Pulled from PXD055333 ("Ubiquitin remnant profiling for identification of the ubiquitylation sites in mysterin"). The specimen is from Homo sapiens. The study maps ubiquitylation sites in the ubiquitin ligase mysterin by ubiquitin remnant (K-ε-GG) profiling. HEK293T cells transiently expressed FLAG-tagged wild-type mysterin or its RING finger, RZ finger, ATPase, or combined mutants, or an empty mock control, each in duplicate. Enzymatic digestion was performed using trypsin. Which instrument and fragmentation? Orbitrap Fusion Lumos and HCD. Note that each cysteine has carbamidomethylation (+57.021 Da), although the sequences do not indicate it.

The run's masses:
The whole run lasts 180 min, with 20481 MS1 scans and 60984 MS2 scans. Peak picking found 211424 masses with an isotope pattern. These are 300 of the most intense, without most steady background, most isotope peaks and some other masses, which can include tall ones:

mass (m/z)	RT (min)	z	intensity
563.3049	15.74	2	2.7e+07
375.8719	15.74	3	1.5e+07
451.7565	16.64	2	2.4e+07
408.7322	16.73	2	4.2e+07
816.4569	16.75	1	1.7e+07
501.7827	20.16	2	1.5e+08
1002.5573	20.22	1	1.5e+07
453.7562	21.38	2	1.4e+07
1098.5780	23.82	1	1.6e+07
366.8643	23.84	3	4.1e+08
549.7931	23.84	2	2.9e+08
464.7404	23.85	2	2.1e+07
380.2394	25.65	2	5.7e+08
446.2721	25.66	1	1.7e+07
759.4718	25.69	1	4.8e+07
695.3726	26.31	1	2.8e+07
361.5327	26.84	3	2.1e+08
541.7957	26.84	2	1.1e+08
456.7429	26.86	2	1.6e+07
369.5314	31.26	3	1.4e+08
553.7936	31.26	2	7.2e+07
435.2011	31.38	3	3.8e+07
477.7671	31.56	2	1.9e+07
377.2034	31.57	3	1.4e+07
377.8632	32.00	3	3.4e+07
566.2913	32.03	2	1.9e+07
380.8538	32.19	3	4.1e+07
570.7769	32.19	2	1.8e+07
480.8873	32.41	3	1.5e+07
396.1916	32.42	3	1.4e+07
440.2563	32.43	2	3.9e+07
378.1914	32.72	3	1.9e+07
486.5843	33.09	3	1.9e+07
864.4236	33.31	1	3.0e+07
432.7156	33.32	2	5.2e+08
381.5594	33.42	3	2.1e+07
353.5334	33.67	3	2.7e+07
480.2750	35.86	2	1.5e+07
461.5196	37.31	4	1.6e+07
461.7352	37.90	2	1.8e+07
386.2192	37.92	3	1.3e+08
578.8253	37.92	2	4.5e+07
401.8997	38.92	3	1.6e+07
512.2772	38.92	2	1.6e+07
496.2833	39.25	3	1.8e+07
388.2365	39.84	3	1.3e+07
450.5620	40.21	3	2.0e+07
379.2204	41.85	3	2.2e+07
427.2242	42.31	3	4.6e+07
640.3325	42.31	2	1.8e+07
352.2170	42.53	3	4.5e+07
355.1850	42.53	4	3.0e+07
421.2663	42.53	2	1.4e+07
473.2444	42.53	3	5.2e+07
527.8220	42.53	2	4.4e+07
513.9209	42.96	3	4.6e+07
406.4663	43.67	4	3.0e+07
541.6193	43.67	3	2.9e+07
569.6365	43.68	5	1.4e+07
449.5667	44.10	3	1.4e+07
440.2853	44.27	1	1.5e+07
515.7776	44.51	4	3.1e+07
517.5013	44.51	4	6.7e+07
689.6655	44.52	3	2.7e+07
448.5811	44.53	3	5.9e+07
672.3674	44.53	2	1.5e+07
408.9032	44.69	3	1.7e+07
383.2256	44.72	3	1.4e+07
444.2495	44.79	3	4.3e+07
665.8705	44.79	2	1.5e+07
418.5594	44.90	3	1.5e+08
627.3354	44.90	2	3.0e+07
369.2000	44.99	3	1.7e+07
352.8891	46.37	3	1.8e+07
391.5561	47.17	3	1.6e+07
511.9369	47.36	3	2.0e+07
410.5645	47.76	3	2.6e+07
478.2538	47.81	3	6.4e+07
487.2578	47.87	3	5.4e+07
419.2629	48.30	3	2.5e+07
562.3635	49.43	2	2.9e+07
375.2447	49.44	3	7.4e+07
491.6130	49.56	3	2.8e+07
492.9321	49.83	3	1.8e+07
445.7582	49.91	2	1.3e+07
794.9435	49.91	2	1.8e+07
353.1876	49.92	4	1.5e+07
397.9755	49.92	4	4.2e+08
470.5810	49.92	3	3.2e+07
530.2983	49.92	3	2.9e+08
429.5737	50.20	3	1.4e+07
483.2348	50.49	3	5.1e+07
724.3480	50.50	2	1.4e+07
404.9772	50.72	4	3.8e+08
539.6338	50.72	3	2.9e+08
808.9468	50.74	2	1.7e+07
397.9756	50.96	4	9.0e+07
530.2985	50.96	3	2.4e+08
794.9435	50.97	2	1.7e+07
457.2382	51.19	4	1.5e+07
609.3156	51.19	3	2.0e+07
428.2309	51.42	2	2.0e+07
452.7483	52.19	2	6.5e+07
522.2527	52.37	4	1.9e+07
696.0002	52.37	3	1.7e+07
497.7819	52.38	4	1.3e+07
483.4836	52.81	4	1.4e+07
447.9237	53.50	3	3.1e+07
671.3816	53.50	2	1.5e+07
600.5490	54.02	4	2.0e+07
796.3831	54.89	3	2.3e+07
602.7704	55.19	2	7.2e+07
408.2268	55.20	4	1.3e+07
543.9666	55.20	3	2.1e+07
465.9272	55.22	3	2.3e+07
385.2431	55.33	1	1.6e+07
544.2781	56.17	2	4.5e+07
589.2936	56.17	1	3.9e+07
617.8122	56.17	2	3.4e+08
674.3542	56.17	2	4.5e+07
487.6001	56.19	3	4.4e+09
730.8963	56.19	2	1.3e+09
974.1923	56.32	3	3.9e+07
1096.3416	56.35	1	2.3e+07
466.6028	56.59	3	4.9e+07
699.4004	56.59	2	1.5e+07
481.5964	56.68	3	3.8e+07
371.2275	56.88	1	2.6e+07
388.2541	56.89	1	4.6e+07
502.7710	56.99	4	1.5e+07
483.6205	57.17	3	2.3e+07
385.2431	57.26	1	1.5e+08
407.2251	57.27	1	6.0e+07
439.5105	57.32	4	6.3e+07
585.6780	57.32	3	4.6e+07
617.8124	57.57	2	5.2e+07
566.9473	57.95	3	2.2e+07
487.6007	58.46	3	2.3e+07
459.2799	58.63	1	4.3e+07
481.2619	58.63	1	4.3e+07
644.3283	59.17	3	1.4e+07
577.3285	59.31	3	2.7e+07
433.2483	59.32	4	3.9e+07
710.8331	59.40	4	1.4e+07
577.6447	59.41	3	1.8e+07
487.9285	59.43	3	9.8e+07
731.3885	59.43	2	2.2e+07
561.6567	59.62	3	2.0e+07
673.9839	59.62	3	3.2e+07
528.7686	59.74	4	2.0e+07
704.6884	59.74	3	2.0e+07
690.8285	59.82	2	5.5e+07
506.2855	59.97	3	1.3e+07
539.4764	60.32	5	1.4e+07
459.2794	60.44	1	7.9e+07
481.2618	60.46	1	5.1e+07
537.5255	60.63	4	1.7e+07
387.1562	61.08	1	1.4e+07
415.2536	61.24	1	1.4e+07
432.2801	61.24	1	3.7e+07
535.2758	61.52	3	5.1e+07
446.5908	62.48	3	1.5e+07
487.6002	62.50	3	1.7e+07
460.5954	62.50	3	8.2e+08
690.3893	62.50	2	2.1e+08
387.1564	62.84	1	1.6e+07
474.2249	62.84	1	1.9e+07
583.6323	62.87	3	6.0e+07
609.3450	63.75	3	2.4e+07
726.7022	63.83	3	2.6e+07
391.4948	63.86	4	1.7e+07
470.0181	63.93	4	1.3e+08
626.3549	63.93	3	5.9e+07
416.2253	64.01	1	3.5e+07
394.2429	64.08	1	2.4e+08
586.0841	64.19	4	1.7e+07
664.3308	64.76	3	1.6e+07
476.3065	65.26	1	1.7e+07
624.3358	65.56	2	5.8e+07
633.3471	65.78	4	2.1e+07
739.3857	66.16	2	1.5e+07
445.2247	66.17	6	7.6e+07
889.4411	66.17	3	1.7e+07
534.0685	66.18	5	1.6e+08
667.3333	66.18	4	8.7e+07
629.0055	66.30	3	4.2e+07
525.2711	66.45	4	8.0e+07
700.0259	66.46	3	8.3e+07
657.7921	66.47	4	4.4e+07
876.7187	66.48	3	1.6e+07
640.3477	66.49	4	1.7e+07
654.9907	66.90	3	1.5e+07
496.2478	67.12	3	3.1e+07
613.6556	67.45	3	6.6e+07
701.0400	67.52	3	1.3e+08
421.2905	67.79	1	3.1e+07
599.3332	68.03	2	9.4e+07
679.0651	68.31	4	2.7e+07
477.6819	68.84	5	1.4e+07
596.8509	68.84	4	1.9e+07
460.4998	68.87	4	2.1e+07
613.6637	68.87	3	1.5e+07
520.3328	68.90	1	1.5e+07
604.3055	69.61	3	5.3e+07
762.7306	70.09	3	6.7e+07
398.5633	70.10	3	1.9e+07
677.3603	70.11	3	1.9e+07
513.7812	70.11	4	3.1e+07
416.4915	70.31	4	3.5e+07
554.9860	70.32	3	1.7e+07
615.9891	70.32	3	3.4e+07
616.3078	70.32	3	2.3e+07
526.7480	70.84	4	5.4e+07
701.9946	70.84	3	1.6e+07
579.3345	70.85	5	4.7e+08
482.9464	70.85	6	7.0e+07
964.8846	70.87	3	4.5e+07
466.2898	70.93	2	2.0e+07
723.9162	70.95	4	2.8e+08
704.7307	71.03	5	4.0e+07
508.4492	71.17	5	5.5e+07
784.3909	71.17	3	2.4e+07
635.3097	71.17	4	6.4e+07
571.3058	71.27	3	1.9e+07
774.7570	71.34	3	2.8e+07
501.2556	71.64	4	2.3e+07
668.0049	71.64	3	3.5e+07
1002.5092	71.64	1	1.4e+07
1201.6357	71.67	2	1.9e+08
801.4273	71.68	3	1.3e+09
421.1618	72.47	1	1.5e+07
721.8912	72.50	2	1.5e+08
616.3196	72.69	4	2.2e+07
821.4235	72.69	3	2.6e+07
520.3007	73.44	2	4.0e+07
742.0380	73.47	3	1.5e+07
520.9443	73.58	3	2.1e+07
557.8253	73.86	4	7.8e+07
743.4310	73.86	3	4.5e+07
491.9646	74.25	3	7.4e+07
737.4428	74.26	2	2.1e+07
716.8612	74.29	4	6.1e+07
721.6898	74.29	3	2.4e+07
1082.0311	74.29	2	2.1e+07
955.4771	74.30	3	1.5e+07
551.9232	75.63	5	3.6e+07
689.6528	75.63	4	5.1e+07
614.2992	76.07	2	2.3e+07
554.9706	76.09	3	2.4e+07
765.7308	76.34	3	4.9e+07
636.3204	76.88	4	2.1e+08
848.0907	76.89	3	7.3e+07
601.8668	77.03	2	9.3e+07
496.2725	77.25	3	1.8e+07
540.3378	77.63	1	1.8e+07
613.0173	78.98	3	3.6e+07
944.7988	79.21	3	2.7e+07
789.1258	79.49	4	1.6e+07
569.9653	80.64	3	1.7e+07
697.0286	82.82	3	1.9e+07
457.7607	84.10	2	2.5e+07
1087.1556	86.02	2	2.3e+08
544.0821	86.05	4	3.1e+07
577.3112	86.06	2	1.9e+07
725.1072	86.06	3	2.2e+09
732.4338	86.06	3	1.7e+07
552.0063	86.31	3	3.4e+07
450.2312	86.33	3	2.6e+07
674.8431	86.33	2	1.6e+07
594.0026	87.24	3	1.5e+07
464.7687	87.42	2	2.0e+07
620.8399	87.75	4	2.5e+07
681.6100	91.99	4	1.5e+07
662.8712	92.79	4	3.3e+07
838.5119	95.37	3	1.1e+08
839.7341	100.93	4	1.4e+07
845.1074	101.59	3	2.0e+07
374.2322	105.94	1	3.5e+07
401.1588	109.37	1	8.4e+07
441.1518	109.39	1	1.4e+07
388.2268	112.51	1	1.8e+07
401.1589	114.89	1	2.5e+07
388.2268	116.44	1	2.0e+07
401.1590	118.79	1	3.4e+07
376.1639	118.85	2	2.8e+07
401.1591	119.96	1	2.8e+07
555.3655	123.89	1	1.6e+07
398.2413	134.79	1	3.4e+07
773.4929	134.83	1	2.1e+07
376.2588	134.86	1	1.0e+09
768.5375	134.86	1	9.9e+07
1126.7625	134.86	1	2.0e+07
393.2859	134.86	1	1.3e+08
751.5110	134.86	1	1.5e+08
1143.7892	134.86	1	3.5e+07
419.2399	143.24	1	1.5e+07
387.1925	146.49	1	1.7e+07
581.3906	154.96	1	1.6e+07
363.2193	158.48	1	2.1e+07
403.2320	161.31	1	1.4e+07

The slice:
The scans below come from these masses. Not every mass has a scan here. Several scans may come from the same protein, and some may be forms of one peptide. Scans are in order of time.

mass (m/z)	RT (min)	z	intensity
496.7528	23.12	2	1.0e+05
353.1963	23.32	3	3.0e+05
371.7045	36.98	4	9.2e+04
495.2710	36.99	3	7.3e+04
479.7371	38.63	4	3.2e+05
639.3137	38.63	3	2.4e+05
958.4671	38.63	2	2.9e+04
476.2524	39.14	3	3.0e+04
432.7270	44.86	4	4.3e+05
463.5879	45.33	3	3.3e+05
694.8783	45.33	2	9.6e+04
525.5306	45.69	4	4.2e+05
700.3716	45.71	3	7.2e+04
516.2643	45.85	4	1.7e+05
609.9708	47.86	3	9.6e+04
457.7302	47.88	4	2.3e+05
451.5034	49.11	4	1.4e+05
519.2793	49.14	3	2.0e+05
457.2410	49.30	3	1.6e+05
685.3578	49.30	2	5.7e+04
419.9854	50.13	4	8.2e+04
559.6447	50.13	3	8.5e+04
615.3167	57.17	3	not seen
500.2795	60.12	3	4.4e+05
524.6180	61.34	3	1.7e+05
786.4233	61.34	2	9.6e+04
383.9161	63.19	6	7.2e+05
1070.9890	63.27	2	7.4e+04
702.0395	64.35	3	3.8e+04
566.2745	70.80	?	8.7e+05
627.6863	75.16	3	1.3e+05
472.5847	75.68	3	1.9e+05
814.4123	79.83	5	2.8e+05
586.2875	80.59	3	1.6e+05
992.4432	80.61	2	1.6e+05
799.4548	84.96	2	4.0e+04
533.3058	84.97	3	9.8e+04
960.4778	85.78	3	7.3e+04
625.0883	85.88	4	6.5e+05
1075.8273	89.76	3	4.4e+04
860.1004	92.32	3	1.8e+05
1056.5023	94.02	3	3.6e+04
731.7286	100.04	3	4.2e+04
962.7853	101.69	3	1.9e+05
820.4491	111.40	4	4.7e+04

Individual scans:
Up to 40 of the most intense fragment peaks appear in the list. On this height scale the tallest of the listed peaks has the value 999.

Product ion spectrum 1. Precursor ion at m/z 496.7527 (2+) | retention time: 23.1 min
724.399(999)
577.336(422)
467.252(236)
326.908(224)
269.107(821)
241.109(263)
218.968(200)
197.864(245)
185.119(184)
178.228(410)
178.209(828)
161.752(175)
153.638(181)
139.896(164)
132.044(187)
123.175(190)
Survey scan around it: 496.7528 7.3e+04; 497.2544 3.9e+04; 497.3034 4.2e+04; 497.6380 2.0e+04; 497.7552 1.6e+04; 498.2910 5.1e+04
ID: MHFSKTK[+114.0429] (prob. 0.50) / MHFSK[+114.0429]TK (prob. 0.40)
The fragments leave the site open.
Source protein: Translocating chain-associated membrane protein 1 (TRAM1, Q15629)
Fragment matches under the best match:
724.399(999) [y5]
577.336(422) [y4]
467.252(236) [?]
326.908(224) [?]
269.107(821) [b2]
241.109(263) [a2]
218.968(200) [?]
197.864(245) [?]
185.119(184) [?]
178.228(410) [?]
178.209(828) [?]
161.752(175) [?]
153.638(181) [?]
139.896(164) [?]
132.044(187) [?]
123.175(190) [?]

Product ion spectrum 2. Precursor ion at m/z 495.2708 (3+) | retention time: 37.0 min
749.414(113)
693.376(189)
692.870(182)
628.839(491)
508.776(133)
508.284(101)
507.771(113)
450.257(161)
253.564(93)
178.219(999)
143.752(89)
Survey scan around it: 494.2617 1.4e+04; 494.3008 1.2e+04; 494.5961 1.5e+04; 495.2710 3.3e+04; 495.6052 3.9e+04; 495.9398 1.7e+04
ID: VQK[+114.0429]DSLRPEAAR (prob. 0.90)
Source protein: Thimet oligopeptidase (THOP1, P52888)
Fragment matches:
749.414(113) [?]
693.376(189) [y11++ 13C]
692.870(182) [y11++]
628.839(491) [y10++]
508.776(133) [?]
508.284(101) [?]
507.771(113) [y9++]
450.257(161) [y8++]
253.564(93) [?]
178.219(999) [?]
143.752(89) [?]

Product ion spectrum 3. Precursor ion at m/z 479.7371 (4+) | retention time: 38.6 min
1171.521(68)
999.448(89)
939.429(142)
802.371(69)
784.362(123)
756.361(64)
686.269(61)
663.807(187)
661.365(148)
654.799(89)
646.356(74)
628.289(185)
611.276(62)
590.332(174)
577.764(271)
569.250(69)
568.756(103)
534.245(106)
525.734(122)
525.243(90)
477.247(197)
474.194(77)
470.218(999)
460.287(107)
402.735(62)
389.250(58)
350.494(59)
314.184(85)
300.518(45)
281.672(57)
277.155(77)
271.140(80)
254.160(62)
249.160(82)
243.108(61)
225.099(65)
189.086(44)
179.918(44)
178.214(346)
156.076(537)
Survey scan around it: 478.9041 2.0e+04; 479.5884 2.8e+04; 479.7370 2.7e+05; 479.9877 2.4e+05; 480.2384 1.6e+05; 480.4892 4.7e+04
ID: AK[+114.0429]YLATSQPRPDSSGSH (prob. 0.99)
Source protein: Protein tweety homolog 3 (TTYH3, Q9C0H2)
Fragment matches:
1171.521(68) [?]
999.448(89) [?]
939.429(142) [y9]
802.371(69) [?]
784.362(123) [?]
756.361(64) [?]
686.269(61) [y7]
663.807(187) [y13++]
661.365(148) [b5]
654.799(89) [y13-H2O++]
646.356(74) [?]
628.289(185) [y12++]
611.276(62) [?]
590.332(174) [b4]
577.764(271) [y11++]
569.250(69) [y11-NH3++]
568.756(103) [y11-H2O++]
534.245(106) [y10++]
525.734(122) [y10-NH3++]
525.243(90) [y10-H2O++]
477.247(197) [b3]
474.194(77) [y5]
470.218(999) [y9++]
460.287(107) [?]
402.735(62) [?]
389.250(58) [?]
350.494(59) [?]
314.184(85) [b2]
300.518(45) [?]
281.672(57) [?]
277.155(77) [internal YL]
271.140(80) [?]
254.160(62) [internal PR]
249.160(82) [internal YL-CO]
243.108(61) [y2]
225.099(65) [y2-H2O]
189.086(44) [internal TS]
179.918(44) [?]
178.214(346) [?]
156.076(537) [y1]

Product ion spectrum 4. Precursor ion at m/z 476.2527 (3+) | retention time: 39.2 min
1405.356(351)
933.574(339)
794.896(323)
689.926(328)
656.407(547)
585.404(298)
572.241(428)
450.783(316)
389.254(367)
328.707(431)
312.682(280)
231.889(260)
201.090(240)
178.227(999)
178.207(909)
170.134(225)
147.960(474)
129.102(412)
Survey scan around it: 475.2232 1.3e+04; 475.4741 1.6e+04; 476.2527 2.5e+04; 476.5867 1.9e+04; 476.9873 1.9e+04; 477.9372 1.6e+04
ID: EHSAFQAPAVK[+114.0429]K (prob. 0.80) / EHSAFQAPAVKK[+114.0429] (prob. 0.05)
The fragments leave the site open.
Source protein: Translocating chain-associated membrane protein 1 (TRAM1, Q15629)
Fragment matches under the best match:
1405.356(351) [?]
933.574(339) [?]
794.896(323) [?]
689.926(328) [?]
656.407(547) [y5]
585.404(298) [?]
572.241(428) [b5]
450.783(316) [?]
389.254(367) [y2]
328.707(431) [y5++]
312.682(280) [?]
231.889(260) [?]
201.090(240) [?]
178.227(999) [?]
178.207(909) [?]
170.134(225) [?]
147.960(474) [?]
129.102(412) [y1-H2O]

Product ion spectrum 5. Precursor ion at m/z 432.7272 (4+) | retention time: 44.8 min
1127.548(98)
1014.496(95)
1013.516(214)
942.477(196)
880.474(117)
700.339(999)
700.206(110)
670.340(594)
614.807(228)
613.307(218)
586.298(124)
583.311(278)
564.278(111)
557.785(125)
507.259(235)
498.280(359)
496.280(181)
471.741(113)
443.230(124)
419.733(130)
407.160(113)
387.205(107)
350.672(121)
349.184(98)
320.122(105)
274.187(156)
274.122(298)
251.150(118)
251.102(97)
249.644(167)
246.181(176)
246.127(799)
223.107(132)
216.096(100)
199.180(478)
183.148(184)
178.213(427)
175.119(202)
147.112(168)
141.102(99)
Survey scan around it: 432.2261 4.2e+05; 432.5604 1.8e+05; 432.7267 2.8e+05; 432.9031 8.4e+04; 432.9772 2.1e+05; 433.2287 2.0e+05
ID: IICITNAK[+114.0429]SDSHVR (prob. 0.99)
Source protein: Integrator complex subunit 13 (INTS13, Q9NVM9)
Fragment matches:
1127.548(98) [y9]
1014.496(95) [?]
1013.516(214) [y8]
942.477(196) [y7]
880.474(117) [?]
700.339(999) [y6]
700.206(110) [?]
670.340(594) [?]
614.807(228) [y10++]
613.307(218) [y5]
586.298(124) [?]
583.311(278) [?]
564.278(111) [y9++]
557.785(125) [?]
507.259(235) [y8++]
498.280(359) [y4]
496.280(181) [?]
471.741(113) [y7++]
443.230(124) [?]
419.733(130) [?]
407.160(113) [?]
387.205(107) [b3]
350.672(121) [y6++]
349.184(98) [?]
320.122(105) [?]
274.187(156) [y2]
274.122(298) [internal IC]
251.150(118) [?]
251.102(97) [?]
249.644(167) [y4++]
246.181(176) [?]
246.127(799) [internal IC-CO]
223.107(132) [?]
216.096(100) [internal TN]
199.180(478) [a2]
183.148(184) [?]
178.213(427) [?]
175.119(202) [y1]
147.112(168) [?]
141.102(99) [?]

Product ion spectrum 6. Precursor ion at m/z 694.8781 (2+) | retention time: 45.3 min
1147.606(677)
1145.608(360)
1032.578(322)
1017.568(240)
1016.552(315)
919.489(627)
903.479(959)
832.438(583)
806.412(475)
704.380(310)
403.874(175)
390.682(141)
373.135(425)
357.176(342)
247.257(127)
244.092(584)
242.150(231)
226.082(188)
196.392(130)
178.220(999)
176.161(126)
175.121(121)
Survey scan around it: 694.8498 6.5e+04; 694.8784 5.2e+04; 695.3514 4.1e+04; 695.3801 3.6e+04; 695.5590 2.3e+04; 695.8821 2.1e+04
ID: LQDILTNSK[+114.0429]SR (prob. 0.99)
Source protein: GRIP1-associated protein 1 (GRIPAP1, Q4V328)
Fragment matches:
1147.606(677) [y9]
1145.608(360) [?]
1032.578(322) [y8]
1017.568(240) [?]
1016.552(315) [?]
919.489(627) [y7]
903.479(959) [?]
832.438(583) [?]
806.412(475) [y6]
704.380(310) [?]
403.874(175) [?]
390.682(141) [?]
373.135(425) [?]
357.176(342) [b3]
247.257(127) [?]
244.092(584) [?]
242.150(231) [b2]
226.082(188) [?]
196.392(130) [?]
178.220(999) [?]
176.161(126) [?]
175.121(121) [y1]

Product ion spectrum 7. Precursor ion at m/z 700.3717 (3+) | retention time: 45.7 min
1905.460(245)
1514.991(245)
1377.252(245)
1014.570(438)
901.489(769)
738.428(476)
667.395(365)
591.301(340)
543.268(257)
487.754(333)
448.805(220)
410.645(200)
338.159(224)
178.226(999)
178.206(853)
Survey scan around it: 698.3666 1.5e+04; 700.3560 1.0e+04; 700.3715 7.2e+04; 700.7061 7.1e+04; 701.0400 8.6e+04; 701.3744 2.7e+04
ID: RQETK[+114.0429]EAQLYAAQAHLK (prob. 0.90)
Source protein: Nuclear autoantigenic sperm protein (NASP, P49321)
Fragment matches:
1905.460(245) [?]
1514.991(245) [?]
1377.252(245) [?]
1014.570(438) [y9]
901.489(769) [y8]
738.428(476) [y7]
667.395(365) [y6]
591.301(340) [b9-NH3++]
543.268(257) [b8++]
487.754(333) [?]
448.805(220) [?]
410.645(200) [?]
338.159(224) [?]
178.226(999) [?]
178.206(853) [?]

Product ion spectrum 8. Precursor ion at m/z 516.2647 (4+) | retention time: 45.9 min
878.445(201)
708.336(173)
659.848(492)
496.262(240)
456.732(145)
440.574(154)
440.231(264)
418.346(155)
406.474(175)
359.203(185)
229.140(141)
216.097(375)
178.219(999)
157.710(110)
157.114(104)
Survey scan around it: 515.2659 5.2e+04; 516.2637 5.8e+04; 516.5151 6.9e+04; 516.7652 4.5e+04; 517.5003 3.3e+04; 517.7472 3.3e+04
ID: SQLANTEPTK[+114.0429]GLPDHPSR (prob. 0.90)
Source protein: Hypoxia-inducible lipid droplet-associated protein (HILPDA, Q9Y5L2)
Fragment matches:
878.445(201) [y8]
708.336(173) [y6]
659.848(492) [y11++]
496.262(240) [y4]
456.732(145) [?]
440.574(154) [?]
440.231(264) [y11+++]
418.346(155) [?]
406.474(175) [?]
359.203(185) [y3]
229.140(141) [?]
216.097(375) [b2]
178.219(999) [?]
157.710(110) [?]
157.114(104) [?]

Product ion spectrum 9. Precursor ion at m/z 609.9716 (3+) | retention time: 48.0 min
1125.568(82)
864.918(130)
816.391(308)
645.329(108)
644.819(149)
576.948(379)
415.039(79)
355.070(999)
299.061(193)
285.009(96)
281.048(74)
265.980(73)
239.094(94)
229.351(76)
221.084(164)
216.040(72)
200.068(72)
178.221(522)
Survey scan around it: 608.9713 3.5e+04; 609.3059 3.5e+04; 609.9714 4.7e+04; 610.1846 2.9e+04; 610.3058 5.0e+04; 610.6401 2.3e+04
ID: VPDDIYK[+114.0429]THLENNR (prob. 0.90)
Source protein: 26S proteasome non-ATPase regulatory subunit 2 (PSMD2, Q13200)
Fragment matches:
1125.568(82) [y8]
864.918(130) [y13++]
816.391(308) [y12++]
645.329(108) [y5]
644.819(149) [y9++]
576.948(379) [y13+++]
415.039(79) [?]
355.070(999) [?]
299.061(193) [?]
285.009(96) [?]
281.048(74) [?]
265.980(73) [?]
239.094(94) [?]
229.351(76) [?]
221.084(164) [?]
216.040(72) [?]
200.068(72) [?]
178.221(522) [?]

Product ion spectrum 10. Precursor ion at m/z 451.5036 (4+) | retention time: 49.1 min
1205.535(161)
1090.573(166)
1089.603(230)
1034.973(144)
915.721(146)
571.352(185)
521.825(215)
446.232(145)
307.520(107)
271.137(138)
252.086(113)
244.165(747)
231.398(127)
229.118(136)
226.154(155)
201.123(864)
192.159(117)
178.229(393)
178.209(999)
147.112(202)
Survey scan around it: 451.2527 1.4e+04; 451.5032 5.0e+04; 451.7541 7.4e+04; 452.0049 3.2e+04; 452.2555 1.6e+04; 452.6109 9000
ID: none found

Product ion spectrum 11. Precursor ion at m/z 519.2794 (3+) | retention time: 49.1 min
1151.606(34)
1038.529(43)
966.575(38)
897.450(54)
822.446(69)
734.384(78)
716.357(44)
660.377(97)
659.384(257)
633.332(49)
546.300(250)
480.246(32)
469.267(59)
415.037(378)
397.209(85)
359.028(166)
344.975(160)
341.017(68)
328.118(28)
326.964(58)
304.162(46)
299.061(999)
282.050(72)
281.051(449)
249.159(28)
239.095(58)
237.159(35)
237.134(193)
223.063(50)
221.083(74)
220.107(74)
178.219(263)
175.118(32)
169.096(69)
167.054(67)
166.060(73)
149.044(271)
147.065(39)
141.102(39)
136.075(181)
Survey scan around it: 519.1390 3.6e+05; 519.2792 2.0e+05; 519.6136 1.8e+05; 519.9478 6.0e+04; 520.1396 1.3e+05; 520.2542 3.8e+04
ID: VHPALDTYIK[+114.0429]ER (prob. 0.99)
Source protein: Testis-expressed protein 264 (TEX264, Q9Y6I9)
Fragment matches:
1151.606(34) [y8]
1038.529(43) [y7]
966.575(38) [?]
897.450(54) [b8]
822.446(69) [y5]
734.384(78) [b7]
716.357(44) [?]
660.377(97) [?]
659.384(257) [y4]
633.332(49) [b6]
546.300(250) [y3]
480.246(32) [?]
469.267(59) [?]
415.037(378) [?]
397.209(85) [internal PALD]
359.028(166) [?]
344.975(160) [?]
341.017(68) [?]
328.118(28) [?]
326.964(58) [?]
304.162(46) [y2]
299.061(999) [?]
282.050(72) [?]
281.051(449) [?]
249.159(28) [?]
239.095(58) [?]
237.159(35) [?]
237.134(193) [b2]
223.063(50) [?]
221.083(74) [?]
220.107(74) [?]
178.219(263) [?]
175.118(32) [y1]
169.096(69) [?]
167.054(67) [?]
166.060(73) [?]
149.044(271) [?]
147.065(39) [?]
141.102(39) [?]
136.075(181) [imm(Y)]

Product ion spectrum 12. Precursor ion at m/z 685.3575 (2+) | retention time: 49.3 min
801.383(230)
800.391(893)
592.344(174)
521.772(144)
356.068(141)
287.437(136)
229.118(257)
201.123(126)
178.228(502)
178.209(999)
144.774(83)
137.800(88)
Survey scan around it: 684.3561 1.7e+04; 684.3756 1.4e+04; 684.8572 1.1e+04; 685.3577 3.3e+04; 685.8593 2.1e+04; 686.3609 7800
ID: DLVK[+114.0429]PGDENLR (prob. 0.90)
Source protein: GRIP1-associated protein 1 (GRIPAP1, Q4V328)
Fragment matches:
801.383(230) [?]
800.391(893) [y7]
592.344(174) [?]
521.772(144) [y8++]
356.068(141) [?]
287.437(136) [?]
229.118(257) [b2]
201.123(126) [a2]
178.228(502) [?]
178.209(999) [?]
144.774(83) [?]
137.800(88) [?]

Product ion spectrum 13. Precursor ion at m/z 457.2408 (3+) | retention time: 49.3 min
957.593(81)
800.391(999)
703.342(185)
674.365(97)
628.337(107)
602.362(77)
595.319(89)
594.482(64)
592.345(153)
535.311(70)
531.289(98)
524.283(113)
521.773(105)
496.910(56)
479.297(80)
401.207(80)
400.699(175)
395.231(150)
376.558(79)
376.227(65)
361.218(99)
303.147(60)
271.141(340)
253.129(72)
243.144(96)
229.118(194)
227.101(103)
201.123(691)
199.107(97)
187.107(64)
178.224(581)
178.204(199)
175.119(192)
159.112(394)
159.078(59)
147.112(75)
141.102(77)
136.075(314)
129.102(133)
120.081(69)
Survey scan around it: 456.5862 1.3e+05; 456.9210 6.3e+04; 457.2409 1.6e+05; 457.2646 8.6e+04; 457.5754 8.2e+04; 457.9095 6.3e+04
The same neutral mass as scan 12, in a different charge state and at about the same time. The peaks in common include that scan's b2, y7 and y8++.
ID: DLVK[+114.0429]PGDENLR (prob. 0.99)
Source protein: GRIP1-associated protein 1 (GRIPAP1, Q4V328)
Fragment matches:
957.593(81) [?]
800.391(999) [y7]
703.342(185) [y6]
674.365(97) [?]
628.337(107) [?]
602.362(77) [?]
595.319(89) [?]
594.482(64) [?]
592.345(153) [?]
535.311(70) [?]
531.289(98) [y4]
524.283(113) [?]
521.773(105) [y8++]
496.910(56) [?]
479.297(80) [?]
401.207(80) [?]
400.699(175) [y7++]
395.231(150) [?]
376.558(79) [?]
376.227(65) [?]
361.218(99) [?]
303.147(60) [?]
271.141(340) [?]
253.129(72) [?]
243.144(96) [?]
229.118(194) [b2]
227.101(103) [?]
201.123(691) [a2]
199.107(97) [?]
187.107(64) [?]
178.224(581) [?]
178.204(199) [?]
175.119(192) [y1]
159.112(394) [?]
159.078(59) [?]
147.112(75) [?]
141.102(77) [?]
136.075(314) [?]
129.102(133) [?]
120.081(69) [?]

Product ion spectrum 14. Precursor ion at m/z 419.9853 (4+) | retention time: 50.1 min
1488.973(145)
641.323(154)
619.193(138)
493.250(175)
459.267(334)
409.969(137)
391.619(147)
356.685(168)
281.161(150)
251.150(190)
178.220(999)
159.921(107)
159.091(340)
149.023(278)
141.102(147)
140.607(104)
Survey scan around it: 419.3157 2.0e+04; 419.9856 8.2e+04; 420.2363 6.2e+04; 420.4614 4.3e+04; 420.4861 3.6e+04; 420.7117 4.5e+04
ID: LHNQLQELK[+114.0429]GNIR (prob. 0.90)
Source protein: Kinesin-like protein KIFC1 (KIFC1, Q9BW19)
Fragment matches:
1488.973(145) [?]
641.323(154) [?]
619.193(138) [?]
493.250(175) [b4]
459.267(334) [y4]
409.969(137) [?]
391.619(147) [?]
356.685(168) [?]
281.161(150) [?]
251.150(190) [b2]
178.220(999) [?]
159.921(107) [?]
159.091(340) [?]
149.023(278) [?]
141.102(147) [?]
140.607(104) [?]

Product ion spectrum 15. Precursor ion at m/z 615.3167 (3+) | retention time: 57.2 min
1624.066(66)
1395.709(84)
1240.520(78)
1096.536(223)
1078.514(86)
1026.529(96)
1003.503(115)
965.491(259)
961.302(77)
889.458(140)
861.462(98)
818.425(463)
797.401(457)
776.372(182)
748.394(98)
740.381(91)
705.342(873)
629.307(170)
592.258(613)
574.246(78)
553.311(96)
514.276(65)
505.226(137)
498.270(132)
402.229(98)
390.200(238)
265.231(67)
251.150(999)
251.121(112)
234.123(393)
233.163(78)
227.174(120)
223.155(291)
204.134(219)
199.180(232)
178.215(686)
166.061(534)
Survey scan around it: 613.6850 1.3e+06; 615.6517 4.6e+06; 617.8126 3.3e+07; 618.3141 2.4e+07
ID: IHPTGK[+114.0429]MFILSDGEGK (prob. 0.99)
Source protein: Replication protein A 14 kDa subunit (RPA3, P35244)
Fragment matches:
1624.066(66) [?]
1395.709(84) [y12]
1240.520(78) [?]
1096.536(223) [y10]
1078.514(86) [y10-H2O]
1026.529(96) [b8]
1003.503(115) [?]
965.491(259) [y9]
961.302(77) [?]
889.458(140) [?]
861.462(98) [?]
818.425(463) [y8]
797.401(457) [y14++]
776.372(182) [internal PTGK[+114.0429]MF]
748.394(98) [?]
740.381(91) [?]
705.342(873) [y7]
629.307(170) [internal PTGK[+114.0429]M]
592.258(613) [y6]
574.246(78) [y6-H2O]
553.311(96) [?]
514.276(65) [?]
505.226(137) [y5]
498.270(132) [internal PTGK[+114.0429]]
402.229(98) [?]
390.200(238) [y4]
265.231(67) [?]
251.150(999) [b2]
251.121(112) [?]
234.123(393) [?]
233.163(78) [?]
227.174(120) [internal IL]
223.155(291) [a2]
204.134(219) [y2]
199.180(232) [internal IL-CO]
178.215(686) [?]
166.061(534) [?]

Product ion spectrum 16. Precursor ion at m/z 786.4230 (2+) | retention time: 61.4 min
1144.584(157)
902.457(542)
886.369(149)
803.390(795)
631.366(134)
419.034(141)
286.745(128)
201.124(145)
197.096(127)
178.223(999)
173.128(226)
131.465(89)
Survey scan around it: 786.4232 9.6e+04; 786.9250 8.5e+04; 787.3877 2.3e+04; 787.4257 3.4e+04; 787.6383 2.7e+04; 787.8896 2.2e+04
ID: TVLNK[+114.0429]VGDEIVDR (prob. 0.90)
Source protein: Phospholipase D2 (PLD2, O14939)
Fragment matches:
1144.584(157) [y9]
902.457(542) [y8]
886.369(149) [?]
803.390(795) [y7]
631.366(134) [?]
419.034(141) [?]
286.745(128) [?]
201.124(145) [b2]
197.096(127) [?]
178.223(999) [?]
173.128(226) [a2]
131.465(89) [?]

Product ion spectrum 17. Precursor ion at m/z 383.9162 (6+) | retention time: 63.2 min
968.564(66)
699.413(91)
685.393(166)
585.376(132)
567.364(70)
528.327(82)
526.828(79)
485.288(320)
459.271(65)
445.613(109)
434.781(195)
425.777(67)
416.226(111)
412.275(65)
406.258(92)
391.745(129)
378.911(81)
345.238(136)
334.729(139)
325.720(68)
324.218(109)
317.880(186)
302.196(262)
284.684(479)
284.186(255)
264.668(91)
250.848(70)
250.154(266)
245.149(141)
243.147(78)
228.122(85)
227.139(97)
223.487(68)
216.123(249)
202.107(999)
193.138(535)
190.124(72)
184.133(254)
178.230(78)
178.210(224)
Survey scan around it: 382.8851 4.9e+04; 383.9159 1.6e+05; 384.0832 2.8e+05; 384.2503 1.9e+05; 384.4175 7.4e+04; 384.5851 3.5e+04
ID: no peptide assigned

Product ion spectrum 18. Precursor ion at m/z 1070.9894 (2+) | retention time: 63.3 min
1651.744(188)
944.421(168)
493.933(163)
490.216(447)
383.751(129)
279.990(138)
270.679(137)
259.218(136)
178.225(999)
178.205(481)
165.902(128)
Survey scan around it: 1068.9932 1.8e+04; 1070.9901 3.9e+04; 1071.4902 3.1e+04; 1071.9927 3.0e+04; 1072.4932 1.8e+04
ID: LSK[+114.0429]ECVGPPDPDLEPGETS (prob. 0.60) / something unlisted (prob. 0.40)
Source protein: GRIP1-associated protein 1 (GRIPAP1, Q4V328), if the peptide is right
Fragment matches:
1651.744(188) [b14]
944.421(168) [y9]
493.933(163) [?]
490.216(447) [y5]
383.751(129) [?]
279.990(138) [?]
270.679(137) [?]
259.218(136) [?]
178.225(999) [?]
178.205(481) [?]
165.902(128) [?]

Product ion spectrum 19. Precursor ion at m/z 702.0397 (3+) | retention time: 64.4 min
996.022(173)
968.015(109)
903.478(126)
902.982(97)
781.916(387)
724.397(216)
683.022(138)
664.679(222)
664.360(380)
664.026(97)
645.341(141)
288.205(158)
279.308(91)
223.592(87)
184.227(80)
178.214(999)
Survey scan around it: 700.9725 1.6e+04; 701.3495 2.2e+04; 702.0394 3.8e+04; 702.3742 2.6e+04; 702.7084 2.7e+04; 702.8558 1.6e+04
ID: LGEK[+114.0429]DTSLYRPALEELR (prob. 0.90)
Source protein: 26S proteasome non-ATPase regulatory subunit 2 (PSMD2, Q13200)
Fragment matches:
996.022(173) [y16++]
968.015(109) [?]
903.478(126) [y14++ 13C]
902.982(97) [y14++]
781.916(387) [y13++]
724.397(216) [y12++]
683.022(138) [?]
664.679(222) [?]
664.360(380) [?]
664.026(97) [?]
645.341(141) [y15+++]
288.205(158) [y2]
279.308(91) [?]
223.592(87) [?]
184.227(80) [?]
178.214(999) [?]

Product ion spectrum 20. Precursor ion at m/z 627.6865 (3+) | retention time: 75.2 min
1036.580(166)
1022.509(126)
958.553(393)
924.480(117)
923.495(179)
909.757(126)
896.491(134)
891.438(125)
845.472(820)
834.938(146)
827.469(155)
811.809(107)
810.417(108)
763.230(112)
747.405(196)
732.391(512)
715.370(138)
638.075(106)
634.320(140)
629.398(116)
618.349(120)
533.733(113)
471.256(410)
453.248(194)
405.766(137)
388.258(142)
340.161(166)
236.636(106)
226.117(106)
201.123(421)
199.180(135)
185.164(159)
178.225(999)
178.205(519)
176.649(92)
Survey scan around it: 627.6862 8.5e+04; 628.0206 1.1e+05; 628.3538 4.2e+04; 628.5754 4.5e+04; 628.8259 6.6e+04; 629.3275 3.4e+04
ID: DLK[+114.0429]PQNLLINTEGAIK (prob. 0.90)
Source protein: Cyclin-dependent kinase 2 (CDK2, P24941)
Fragment matches:
1036.580(166) [b8]
1022.509(126) [?]
958.553(393) [y9]
924.480(117) [?]
923.495(179) [b7]
909.757(126) [?]
896.491(134) [?]
891.438(125) [?]
845.472(820) [y8]
834.938(146) [?]
827.469(155) [y8-H2O]
811.809(107) [?]
810.417(108) [b6]
763.230(112) [?]
747.405(196) [b12++]
732.391(512) [y7]
715.370(138) [y7-NH3]
638.075(106) [?]
634.320(140) [?]
629.398(116) [?]
618.349(120) [y6]
533.733(113) [?]
471.256(410) [b3]
453.248(194) [b3-H2O]
405.766(137) [?]
388.258(142) [y4]
340.161(166) [internal PQN]
236.636(106) [?]
226.117(106) [internal PQ]
201.123(421) [a2]
199.180(135) [?]
185.164(159) [?]
178.225(999) [?]
178.205(519) [?]
176.649(92) [?]

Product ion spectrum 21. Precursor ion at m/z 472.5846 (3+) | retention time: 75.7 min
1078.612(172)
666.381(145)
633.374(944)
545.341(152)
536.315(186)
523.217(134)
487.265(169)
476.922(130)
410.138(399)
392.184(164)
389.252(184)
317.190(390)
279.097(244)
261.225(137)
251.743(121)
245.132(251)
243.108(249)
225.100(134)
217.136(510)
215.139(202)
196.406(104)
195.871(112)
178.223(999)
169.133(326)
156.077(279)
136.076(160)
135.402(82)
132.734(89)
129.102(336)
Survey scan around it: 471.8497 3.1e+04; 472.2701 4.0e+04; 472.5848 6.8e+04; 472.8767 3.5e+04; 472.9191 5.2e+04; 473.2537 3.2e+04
ID: IMYDIFPFK[+114.0429]K (prob. 0.95)
Source protein: Integrator complex subunit 13 (INTS13, Q9NVM9)
Fragment matches:
1078.612(172) [?]
666.381(145) [?]
633.374(944) [y4]
545.341(152) [?]
536.315(186) [y3]
523.217(134) [b4]
487.265(169) [internal PFK[+114.0429]]
476.922(130) [?]
410.138(399) [internal MYD]
392.184(164) [internal YDI]
389.252(184) [y2]
317.190(390) [y4++]
279.097(244) [?]
261.225(137) [?]
251.743(121) [?]
245.132(251) [b2]
243.108(249) [?]
225.100(134) [?]
217.136(510) [a2]
215.139(202) [?]
196.406(104) [?]
195.871(112) [?]
178.223(999) [?]
169.133(326) [?]
156.077(279) [?]
136.076(160) [imm(Y)]
135.402(82) [?]
132.734(89) [?]
129.102(336) [y1-H2O]

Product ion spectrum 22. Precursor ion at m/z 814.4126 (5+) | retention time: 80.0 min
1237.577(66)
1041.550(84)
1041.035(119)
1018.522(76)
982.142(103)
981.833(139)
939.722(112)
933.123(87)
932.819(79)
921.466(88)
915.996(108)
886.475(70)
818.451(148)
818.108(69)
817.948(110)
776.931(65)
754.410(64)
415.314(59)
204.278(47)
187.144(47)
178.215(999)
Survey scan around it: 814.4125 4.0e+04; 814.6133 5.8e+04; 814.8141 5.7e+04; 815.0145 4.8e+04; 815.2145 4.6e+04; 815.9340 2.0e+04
ID: unassigned

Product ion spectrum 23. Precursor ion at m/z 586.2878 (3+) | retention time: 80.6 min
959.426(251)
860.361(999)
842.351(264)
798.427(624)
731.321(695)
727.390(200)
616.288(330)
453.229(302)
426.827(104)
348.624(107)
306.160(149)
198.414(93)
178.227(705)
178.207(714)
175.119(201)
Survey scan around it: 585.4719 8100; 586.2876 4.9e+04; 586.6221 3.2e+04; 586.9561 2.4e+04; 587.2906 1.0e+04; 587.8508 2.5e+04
ID: AK[+114.0429]WLGGAVEDYFMR (prob. 0.99)
Source protein: Pre-rRNA-processing protein TSR2 homolog (TSR2, Q969E8)
Fragment matches:
959.426(251) [y7]
860.361(999) [y6]
842.351(264) [y6-H2O]
798.427(624) [b7]
731.321(695) [y5]
727.390(200) [b6]
616.288(330) [y4]
453.229(302) [y3]
426.827(104) [?]
348.624(107) [?]
306.160(149) [y2]
198.414(93) [?]
178.227(705) [?]
178.207(714) [?]
175.119(201) [y1]

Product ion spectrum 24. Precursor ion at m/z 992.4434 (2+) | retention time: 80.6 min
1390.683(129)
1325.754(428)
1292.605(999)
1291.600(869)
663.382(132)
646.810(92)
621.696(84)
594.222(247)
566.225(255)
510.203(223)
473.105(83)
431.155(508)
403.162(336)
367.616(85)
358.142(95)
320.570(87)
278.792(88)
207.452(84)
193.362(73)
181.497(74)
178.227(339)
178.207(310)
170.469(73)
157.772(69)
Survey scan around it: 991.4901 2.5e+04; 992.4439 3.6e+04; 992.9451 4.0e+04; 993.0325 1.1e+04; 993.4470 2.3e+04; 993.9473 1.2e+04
ID: [-17.0265]-QGDFYVPEMK[+114.0429]ETEWK (prob. 0.40) / [-17.0265]-QGDFYVPEMKETEWK[+114.0429] (prob. 0.20) / something unlisted (prob. 0.40)
The fragments leave the site open.
Source protein: Testis-expressed protein 264 (TEX264, Q9Y6I9), if the peptide is right
Fragment matches under the best match:
1390.683(129) [y10]
1325.754(428) [?]
1292.605(999) [y9 13C]
1291.600(869) [y9]
663.382(132) [?]
646.810(92) [?]
621.696(84) [?]
594.222(247) [b5]
566.225(255) [a5]
510.203(223) [?]
473.105(83) [?]
431.155(508) [b4]
403.162(336) [a4]
367.616(85) [?]
358.142(95) [internal PEM]
320.570(87) [?]
278.792(88) [?]
207.452(84) [?]
193.362(73) [?]
181.497(74) [?]
178.227(339) [?]
178.207(310) [?]
170.469(73) [?]
157.772(69) [?]

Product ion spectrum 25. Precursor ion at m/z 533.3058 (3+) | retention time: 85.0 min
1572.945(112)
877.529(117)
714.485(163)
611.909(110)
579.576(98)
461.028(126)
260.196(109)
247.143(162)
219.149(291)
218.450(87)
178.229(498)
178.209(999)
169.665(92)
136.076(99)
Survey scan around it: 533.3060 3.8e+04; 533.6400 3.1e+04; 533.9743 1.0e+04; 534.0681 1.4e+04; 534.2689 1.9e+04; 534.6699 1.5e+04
ID: FVTK[+114.0429]MYDLLLLK (prob. 0.90)
Source protein: Transient receptor potential cation channel subfamily V member 4 (TRPV4, Q9HBA0)
Fragment matches:
1572.945(112) [?]
877.529(117) [y7]
714.485(163) [y6]
611.909(110) [?]
579.576(98) [?]
461.028(126) [?]
260.196(109) [y2]
247.143(162) [b2]
219.149(291) [a2]
218.450(87) [?]
178.229(498) [?]
178.209(999) [?]
169.665(92) [?]
136.076(99) [imm(Y)]

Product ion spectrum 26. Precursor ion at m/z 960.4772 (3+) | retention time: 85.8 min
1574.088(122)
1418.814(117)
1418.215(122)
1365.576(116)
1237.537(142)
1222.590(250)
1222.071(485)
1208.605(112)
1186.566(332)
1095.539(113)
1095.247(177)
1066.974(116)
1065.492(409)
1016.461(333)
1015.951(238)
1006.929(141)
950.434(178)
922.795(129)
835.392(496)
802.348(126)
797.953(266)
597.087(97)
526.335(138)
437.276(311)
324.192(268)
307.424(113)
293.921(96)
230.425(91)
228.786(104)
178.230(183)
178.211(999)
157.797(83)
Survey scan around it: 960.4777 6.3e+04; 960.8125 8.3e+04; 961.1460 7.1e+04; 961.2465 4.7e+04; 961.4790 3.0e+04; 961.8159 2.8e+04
ID: [-17.0265]-QIVLAK[+114.0429]VDQALHTQTDADPAEEYAR (prob. 0.90)
Source protein: Thimet oligopeptidase (THOP1, P52888)
Fragment matches:
1574.088(122) [?]
1418.814(117) [?]
1418.215(122) [?]
1365.576(116) [y12]
1237.537(142) [y11]
1222.590(250) [?]
1222.071(485) [y21++]
1208.605(112) [?]
1186.566(332) [y20++]
1095.539(113) [?]
1095.247(177) [?]
1066.974(116) [?]
1065.492(409) [y19++]
1016.461(333) [y18++ 13C]
1015.951(238) [y18++]
1006.929(141) [?]
950.434(178) [y8]
922.795(129) [?]
835.392(496) [y7]
802.348(126) [y14++]
797.953(266) [?]
597.087(97) [?]
526.335(138) [internal VLAK[+114.0429]]
437.276(311) [b4]
324.192(268) [b3]
307.424(113) [?]
293.921(96) [?]
230.425(91) [?]
228.786(104) [?]
178.230(183) [?]
178.211(999) [?]
157.797(83) [?]

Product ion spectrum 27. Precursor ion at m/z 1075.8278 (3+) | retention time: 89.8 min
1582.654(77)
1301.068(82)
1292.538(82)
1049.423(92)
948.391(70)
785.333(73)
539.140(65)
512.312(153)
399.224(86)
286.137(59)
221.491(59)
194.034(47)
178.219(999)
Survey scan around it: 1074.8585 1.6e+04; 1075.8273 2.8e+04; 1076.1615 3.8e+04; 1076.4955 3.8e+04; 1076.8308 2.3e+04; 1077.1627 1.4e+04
ID: LGDLLISQFSGPSAEQMCK[+114.0429]TYSEFCSR (prob. 0.90)
Source protein: Rho guanine nucleotide exchange factor 2 (ARHGEF2, Q92974)
Fragment matches:
1582.654(77) [y11]
1301.068(82) [y21++]
1292.538(82) [y21-NH3++]
1049.423(92) [y8]
948.391(70) [y7]
785.333(73) [y6]
539.140(65) [?]
512.312(153) [b5]
399.224(86) [b4]
286.137(59) [b3]
221.491(59) [?]
194.034(47) [?]
178.219(999) [?]

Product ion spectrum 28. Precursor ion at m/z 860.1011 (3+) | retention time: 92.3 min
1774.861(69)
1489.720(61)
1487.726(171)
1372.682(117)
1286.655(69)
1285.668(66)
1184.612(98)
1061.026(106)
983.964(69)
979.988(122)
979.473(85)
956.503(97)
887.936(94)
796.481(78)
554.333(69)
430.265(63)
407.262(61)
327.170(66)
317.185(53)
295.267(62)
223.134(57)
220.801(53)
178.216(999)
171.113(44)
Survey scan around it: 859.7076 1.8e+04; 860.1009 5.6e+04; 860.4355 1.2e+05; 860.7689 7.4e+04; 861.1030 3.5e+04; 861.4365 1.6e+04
ID: IGSSLYALGTQDSTDICK[+114.0429]FFLK (prob. 0.99)
Source protein: Sorting nexin-6 (SNX6, Q9UNH7)
Fragment matches:
1774.861(69) [?]
1489.720(61) [?]
1487.726(171) [y11]
1372.682(117) [y10]
1286.655(69) [?]
1285.668(66) [y9]
1184.612(98) [y8]
1061.026(106) [y17++]
983.964(69) [?]
979.988(122) [?]
979.473(85) [y16++]
956.503(97) [y6]
887.936(94) [?]
796.481(78) [y5]
554.333(69) [y4]
430.265(63) [?]
407.262(61) [y3]
327.170(66) [b4-H2O]
317.185(53) [?]
295.267(62) [?]
223.134(57) [?]
220.801(53) [?]
178.216(999) [?]
171.113(44) [b2]

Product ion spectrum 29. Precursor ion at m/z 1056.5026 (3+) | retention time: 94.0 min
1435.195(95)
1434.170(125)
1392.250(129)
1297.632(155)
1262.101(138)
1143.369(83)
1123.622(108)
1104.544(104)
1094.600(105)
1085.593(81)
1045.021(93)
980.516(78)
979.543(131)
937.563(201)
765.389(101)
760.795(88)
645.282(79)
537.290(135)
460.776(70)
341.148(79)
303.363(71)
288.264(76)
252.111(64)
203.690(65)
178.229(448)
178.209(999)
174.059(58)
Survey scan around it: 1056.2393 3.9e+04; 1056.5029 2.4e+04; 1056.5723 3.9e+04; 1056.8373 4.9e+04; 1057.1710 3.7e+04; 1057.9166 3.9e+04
ID: [+42.0106]-ASTGSQASDIDEIFGFFNDGEPPTKK[+114.0429]PR (prob. 0.30) / [+42.0106]-ASTGSQASDIDEIFGFFNDGEPPTK[+114.0429]KPR (prob. 0.25) / something unlisted (prob. 0.45)
The fragments leave the site open.
Source protein: Protein FAM118B (FAM118B, Q9BPY3), if the peptide is right
Fragment matches under the best match:
1435.195(95) [?]
1434.170(125) [?]
1392.250(129) [?]
1297.632(155) [y22++]
1262.101(138) [y21++]
1143.369(83) [?]
1123.622(108) [y9]
1104.544(104) [y18++]
1094.600(105) [?]
1085.593(81) [?]
1045.021(93) [?]
980.516(78) [?]
979.543(131) [?]
937.563(201) [y7]
765.389(101) [?]
760.795(88) [?]
645.282(79) [b7]
537.290(135) [?]
460.776(70) [y7-NH3++]
341.148(79) [b4-H2O]
303.363(71) [?]
288.264(76) [?]
252.111(64) [?]
203.690(65) [?]
178.229(448) [?]
178.209(999) [?]
174.059(58) [?]

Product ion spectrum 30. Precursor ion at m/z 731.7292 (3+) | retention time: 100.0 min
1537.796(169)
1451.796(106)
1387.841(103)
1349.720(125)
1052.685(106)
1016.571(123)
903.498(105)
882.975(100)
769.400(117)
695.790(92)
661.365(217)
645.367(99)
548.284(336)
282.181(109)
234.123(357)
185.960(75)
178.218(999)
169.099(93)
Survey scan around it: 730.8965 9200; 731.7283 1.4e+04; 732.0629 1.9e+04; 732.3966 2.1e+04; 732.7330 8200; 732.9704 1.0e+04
ID: NFPALLSTGEFLK[+114.0429]LPFER (prob. 0.90)
Source protein: Kelch-like protein 9 (KLHL9, Q9P2J3) (or a close relative)
Fragment matches:
1537.796(169) [y12]
1451.796(106) [?]
1387.841(103) [?]
1349.720(125) [y10]
1052.685(106) [?]
1016.571(123) [y7]
903.498(105) [y6]
882.975(100) [?]
769.400(117) [y12++]
695.790(92) [?]
661.365(217) [y5]
645.367(99) [?]
548.284(336) [y4]
282.181(109) [internal PAL]
234.123(357) [a2]
185.960(75) [?]
178.218(999) [?]
169.099(93) [internal PA]

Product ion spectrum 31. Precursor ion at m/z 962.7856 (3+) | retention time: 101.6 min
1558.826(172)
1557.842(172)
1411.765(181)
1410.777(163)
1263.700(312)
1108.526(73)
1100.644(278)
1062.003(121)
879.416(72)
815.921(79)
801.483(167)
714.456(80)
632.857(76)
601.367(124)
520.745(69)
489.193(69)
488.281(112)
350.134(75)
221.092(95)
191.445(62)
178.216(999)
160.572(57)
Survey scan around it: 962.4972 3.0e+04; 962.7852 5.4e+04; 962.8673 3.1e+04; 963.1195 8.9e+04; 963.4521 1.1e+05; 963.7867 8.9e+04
ID: YGETANECGEAFFFYGK[+114.0429]SLLELAR (prob. 0.90)
Source protein: Nuclear autoantigenic sperm protein (NASP, P49321)
Fragment matches:
1558.826(172) [?]
1557.842(172) [y12]
1411.765(181) [?]
1410.777(163) [y11]
1263.700(312) [y10]
1108.526(73) [?]
1100.644(278) [y9]
1062.003(121) [?]
879.416(72) [?]
815.921(79) [?]
801.483(167) [y7]
714.456(80) [y6]
632.857(76) [?]
601.367(124) [y5]
520.745(69) [?]
489.193(69) [?]
488.281(112) [y4]
350.134(75) [b3]
221.092(95) [b2]
191.445(62) [?]
178.216(999) [?]
160.572(57) [?]

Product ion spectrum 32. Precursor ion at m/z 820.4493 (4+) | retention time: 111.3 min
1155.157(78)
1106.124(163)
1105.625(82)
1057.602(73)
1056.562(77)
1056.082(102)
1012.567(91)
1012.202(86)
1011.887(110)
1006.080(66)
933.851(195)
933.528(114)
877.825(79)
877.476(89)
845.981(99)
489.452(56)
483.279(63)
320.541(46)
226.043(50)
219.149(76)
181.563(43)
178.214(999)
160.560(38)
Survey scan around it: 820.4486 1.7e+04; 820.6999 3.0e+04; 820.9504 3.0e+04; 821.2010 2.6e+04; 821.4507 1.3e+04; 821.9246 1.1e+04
ID: VFSFPAPSHVVTATFPYTTILSIWLATRR (prob. 0.60) / something unlisted (prob. 0.40)
Source protein: Testis-expressed protein 264 (TEX264, Q9Y6I9), if the peptide is right
Fragment matches:
1155.157(78) [y20++]
1106.124(163) [y19++ 13C]
1105.625(82) [y19++]
1057.602(73) [?]
1056.562(77) [?]
1056.082(102) [y18++]
1012.567(91) [?]
1012.202(86) [?]
1011.887(110) [?]
1006.080(66) [?]
933.851(195) [?]
933.528(114) [y25+++]
877.825(79) [?]
877.476(89) [y23+++]
845.981(99) [y14++]
489.452(56) [?]
483.279(63) [?]
320.541(46) [?]
226.043(50) [?]
219.149(76) [a2]
181.563(43) [?]
178.214(999) [?]
160.560(38) [?]

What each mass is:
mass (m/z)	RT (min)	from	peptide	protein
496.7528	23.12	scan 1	MHFSKTK[+114.0429] (site uncertain)	TRAM1
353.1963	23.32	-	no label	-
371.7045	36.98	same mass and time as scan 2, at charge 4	VQK[+114.0429]DSLRPEAAR	THOP1
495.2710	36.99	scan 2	VQK[+114.0429]DSLRPEAAR	THOP1
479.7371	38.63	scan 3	AK[+114.0429]YLATSQPRPDSSGSH	TTYH3
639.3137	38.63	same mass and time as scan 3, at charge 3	AK[+114.0429]YLATSQPRPDSSGSH	TTYH3
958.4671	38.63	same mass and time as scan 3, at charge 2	AK[+114.0429]YLATSQPRPDSSGSH	TTYH3
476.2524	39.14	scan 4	EHSAFQAPAVK[+114.0429]K (site uncertain)	TRAM1
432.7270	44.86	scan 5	IICITNAK[+114.0429]SDSHVR	INTS13
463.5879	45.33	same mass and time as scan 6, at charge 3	LQDILTNSK[+114.0429]SR	GRIPAP1
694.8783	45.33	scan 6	LQDILTNSK[+114.0429]SR	GRIPAP1
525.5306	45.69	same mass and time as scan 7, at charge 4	RQETK[+114.0429]EAQLYAAQAHLK	NASP
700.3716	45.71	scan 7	RQETK[+114.0429]EAQLYAAQAHLK	NASP
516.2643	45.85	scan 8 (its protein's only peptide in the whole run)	SQLANTEPTK[+114.0429]GLPDHPSR	HILPDA (rests on one peptide)
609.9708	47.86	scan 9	VPDDIYK[+114.0429]THLENNR	PSMD2
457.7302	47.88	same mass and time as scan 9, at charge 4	VPDDIYK[+114.0429]THLENNR	PSMD2
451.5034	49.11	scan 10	no label	-
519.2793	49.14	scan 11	VHPALDTYIK[+114.0429]ER	TEX264
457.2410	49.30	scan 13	DLVK[+114.0429]PGDENLR	GRIPAP1
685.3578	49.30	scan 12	DLVK[+114.0429]PGDENLR	GRIPAP1
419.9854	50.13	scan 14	LHNQLQELK[+114.0429]GNIR	KIFC1
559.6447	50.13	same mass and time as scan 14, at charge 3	LHNQLQELK[+114.0429]GNIR	KIFC1
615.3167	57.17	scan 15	IHPTGK[+114.0429]MFILSDGEGK	RPA3
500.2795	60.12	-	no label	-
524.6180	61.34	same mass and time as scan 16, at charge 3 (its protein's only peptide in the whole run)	TVLNK[+114.0429]VGDEIVDR	PLD2 (rests on one peptide)
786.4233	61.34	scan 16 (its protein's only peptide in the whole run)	TVLNK[+114.0429]VGDEIVDR	PLD2 (rests on one peptide)
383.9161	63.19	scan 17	no label	-
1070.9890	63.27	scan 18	LSK[+114.0429]ECVGPPDPDLEPGETS (uncertain)	GRIPAP1, if the peptide is right
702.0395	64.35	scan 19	LGEK[+114.0429]DTSLYRPALEELR	PSMD2
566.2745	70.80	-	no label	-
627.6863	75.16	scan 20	DLK[+114.0429]PQNLLINTEGAIK	CDK2
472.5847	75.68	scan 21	IMYDIFPFK[+114.0429]K	INTS13
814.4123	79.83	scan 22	no label	-
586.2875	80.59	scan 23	AK[+114.0429]WLGGAVEDYFMR	TSR2
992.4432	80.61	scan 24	[-17.0265]-QGDFYVPEMK[+114.0429]ETEWK (only a guess)	TEX264, if the peptide is right
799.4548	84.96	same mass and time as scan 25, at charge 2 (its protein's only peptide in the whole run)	FVTK[+114.0429]MYDLLLLK	TRPV4 (rests on one peptide)
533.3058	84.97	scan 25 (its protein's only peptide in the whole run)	FVTK[+114.0429]MYDLLLLK	TRPV4 (rests on one peptide)
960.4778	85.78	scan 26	[-17.0265]-QIVLAK[+114.0429]VDQALHTQTDADPAEEYAR	THOP1
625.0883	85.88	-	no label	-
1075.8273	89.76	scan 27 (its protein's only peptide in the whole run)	LGDLLISQFSGPSAEQMCK[+114.0429]TYSEFCSR	ARHGEF2 (rests on one peptide)
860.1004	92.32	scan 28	IGSSLYALGTQDSTDICK[+114.0429]FFLK	SNX6
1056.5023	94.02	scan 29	[+42.0106]-ASTGSQASDIDEIFGFFNDGEPPTKK[+114.0429]PR (only a guess)	FAM118B, if the peptide is right
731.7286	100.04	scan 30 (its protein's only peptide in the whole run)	NFPALLSTGEFLK[+114.0429]LPFER	KLHL9 (or a close relative) (rests on one peptide)
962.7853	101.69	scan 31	YGETANECGEAFFFYGK[+114.0429]SLLELAR	NASP
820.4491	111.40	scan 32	VFSFPAPSHVVTATFPYTTILSIWLATRR (uncertain)	TEX264, if the peptide is right

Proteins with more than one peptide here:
- Scans 1 and 4: 2 peptides of Translocating chain-associated membrane protein 1 (TRAM1, Q15629). These scans cover residues 109-115 and 325-336 of its 374 residues.
- Scans 2 and 26: 2 peptides of Thimet oligopeptidase (THOP1, P52888). These scans cover residues 129-140 and 554-578 of its 689 residues.
- Scans 5 and 21: 2 peptides of Integrator complex subunit 13 (INTS13, Q9NVM9). These scans cover residues 65-74 and 160-173 of its 706 residues.
- Scans 6, 12 and 13: 2 peptides of GRIP1-associated protein 1 (GRIPAP1, Q4V328). These scans cover residues 632-642 and 779-789 of its 841 residues. Scan 18 may belong here too.
- Scans 7 and 31: 2 peptides of Nuclear autoantigenic sperm protein (NASP, P49321). These scans cover residues 77-100 and 531-547 of its 788 residues.
- Scans 9 and 19: 2 peptides of 26S proteasome non-ATPase regulatory subunit 2 (PSMD2, Q13200). These scans cover residues 63-79 and 344-357 of its 908 residues.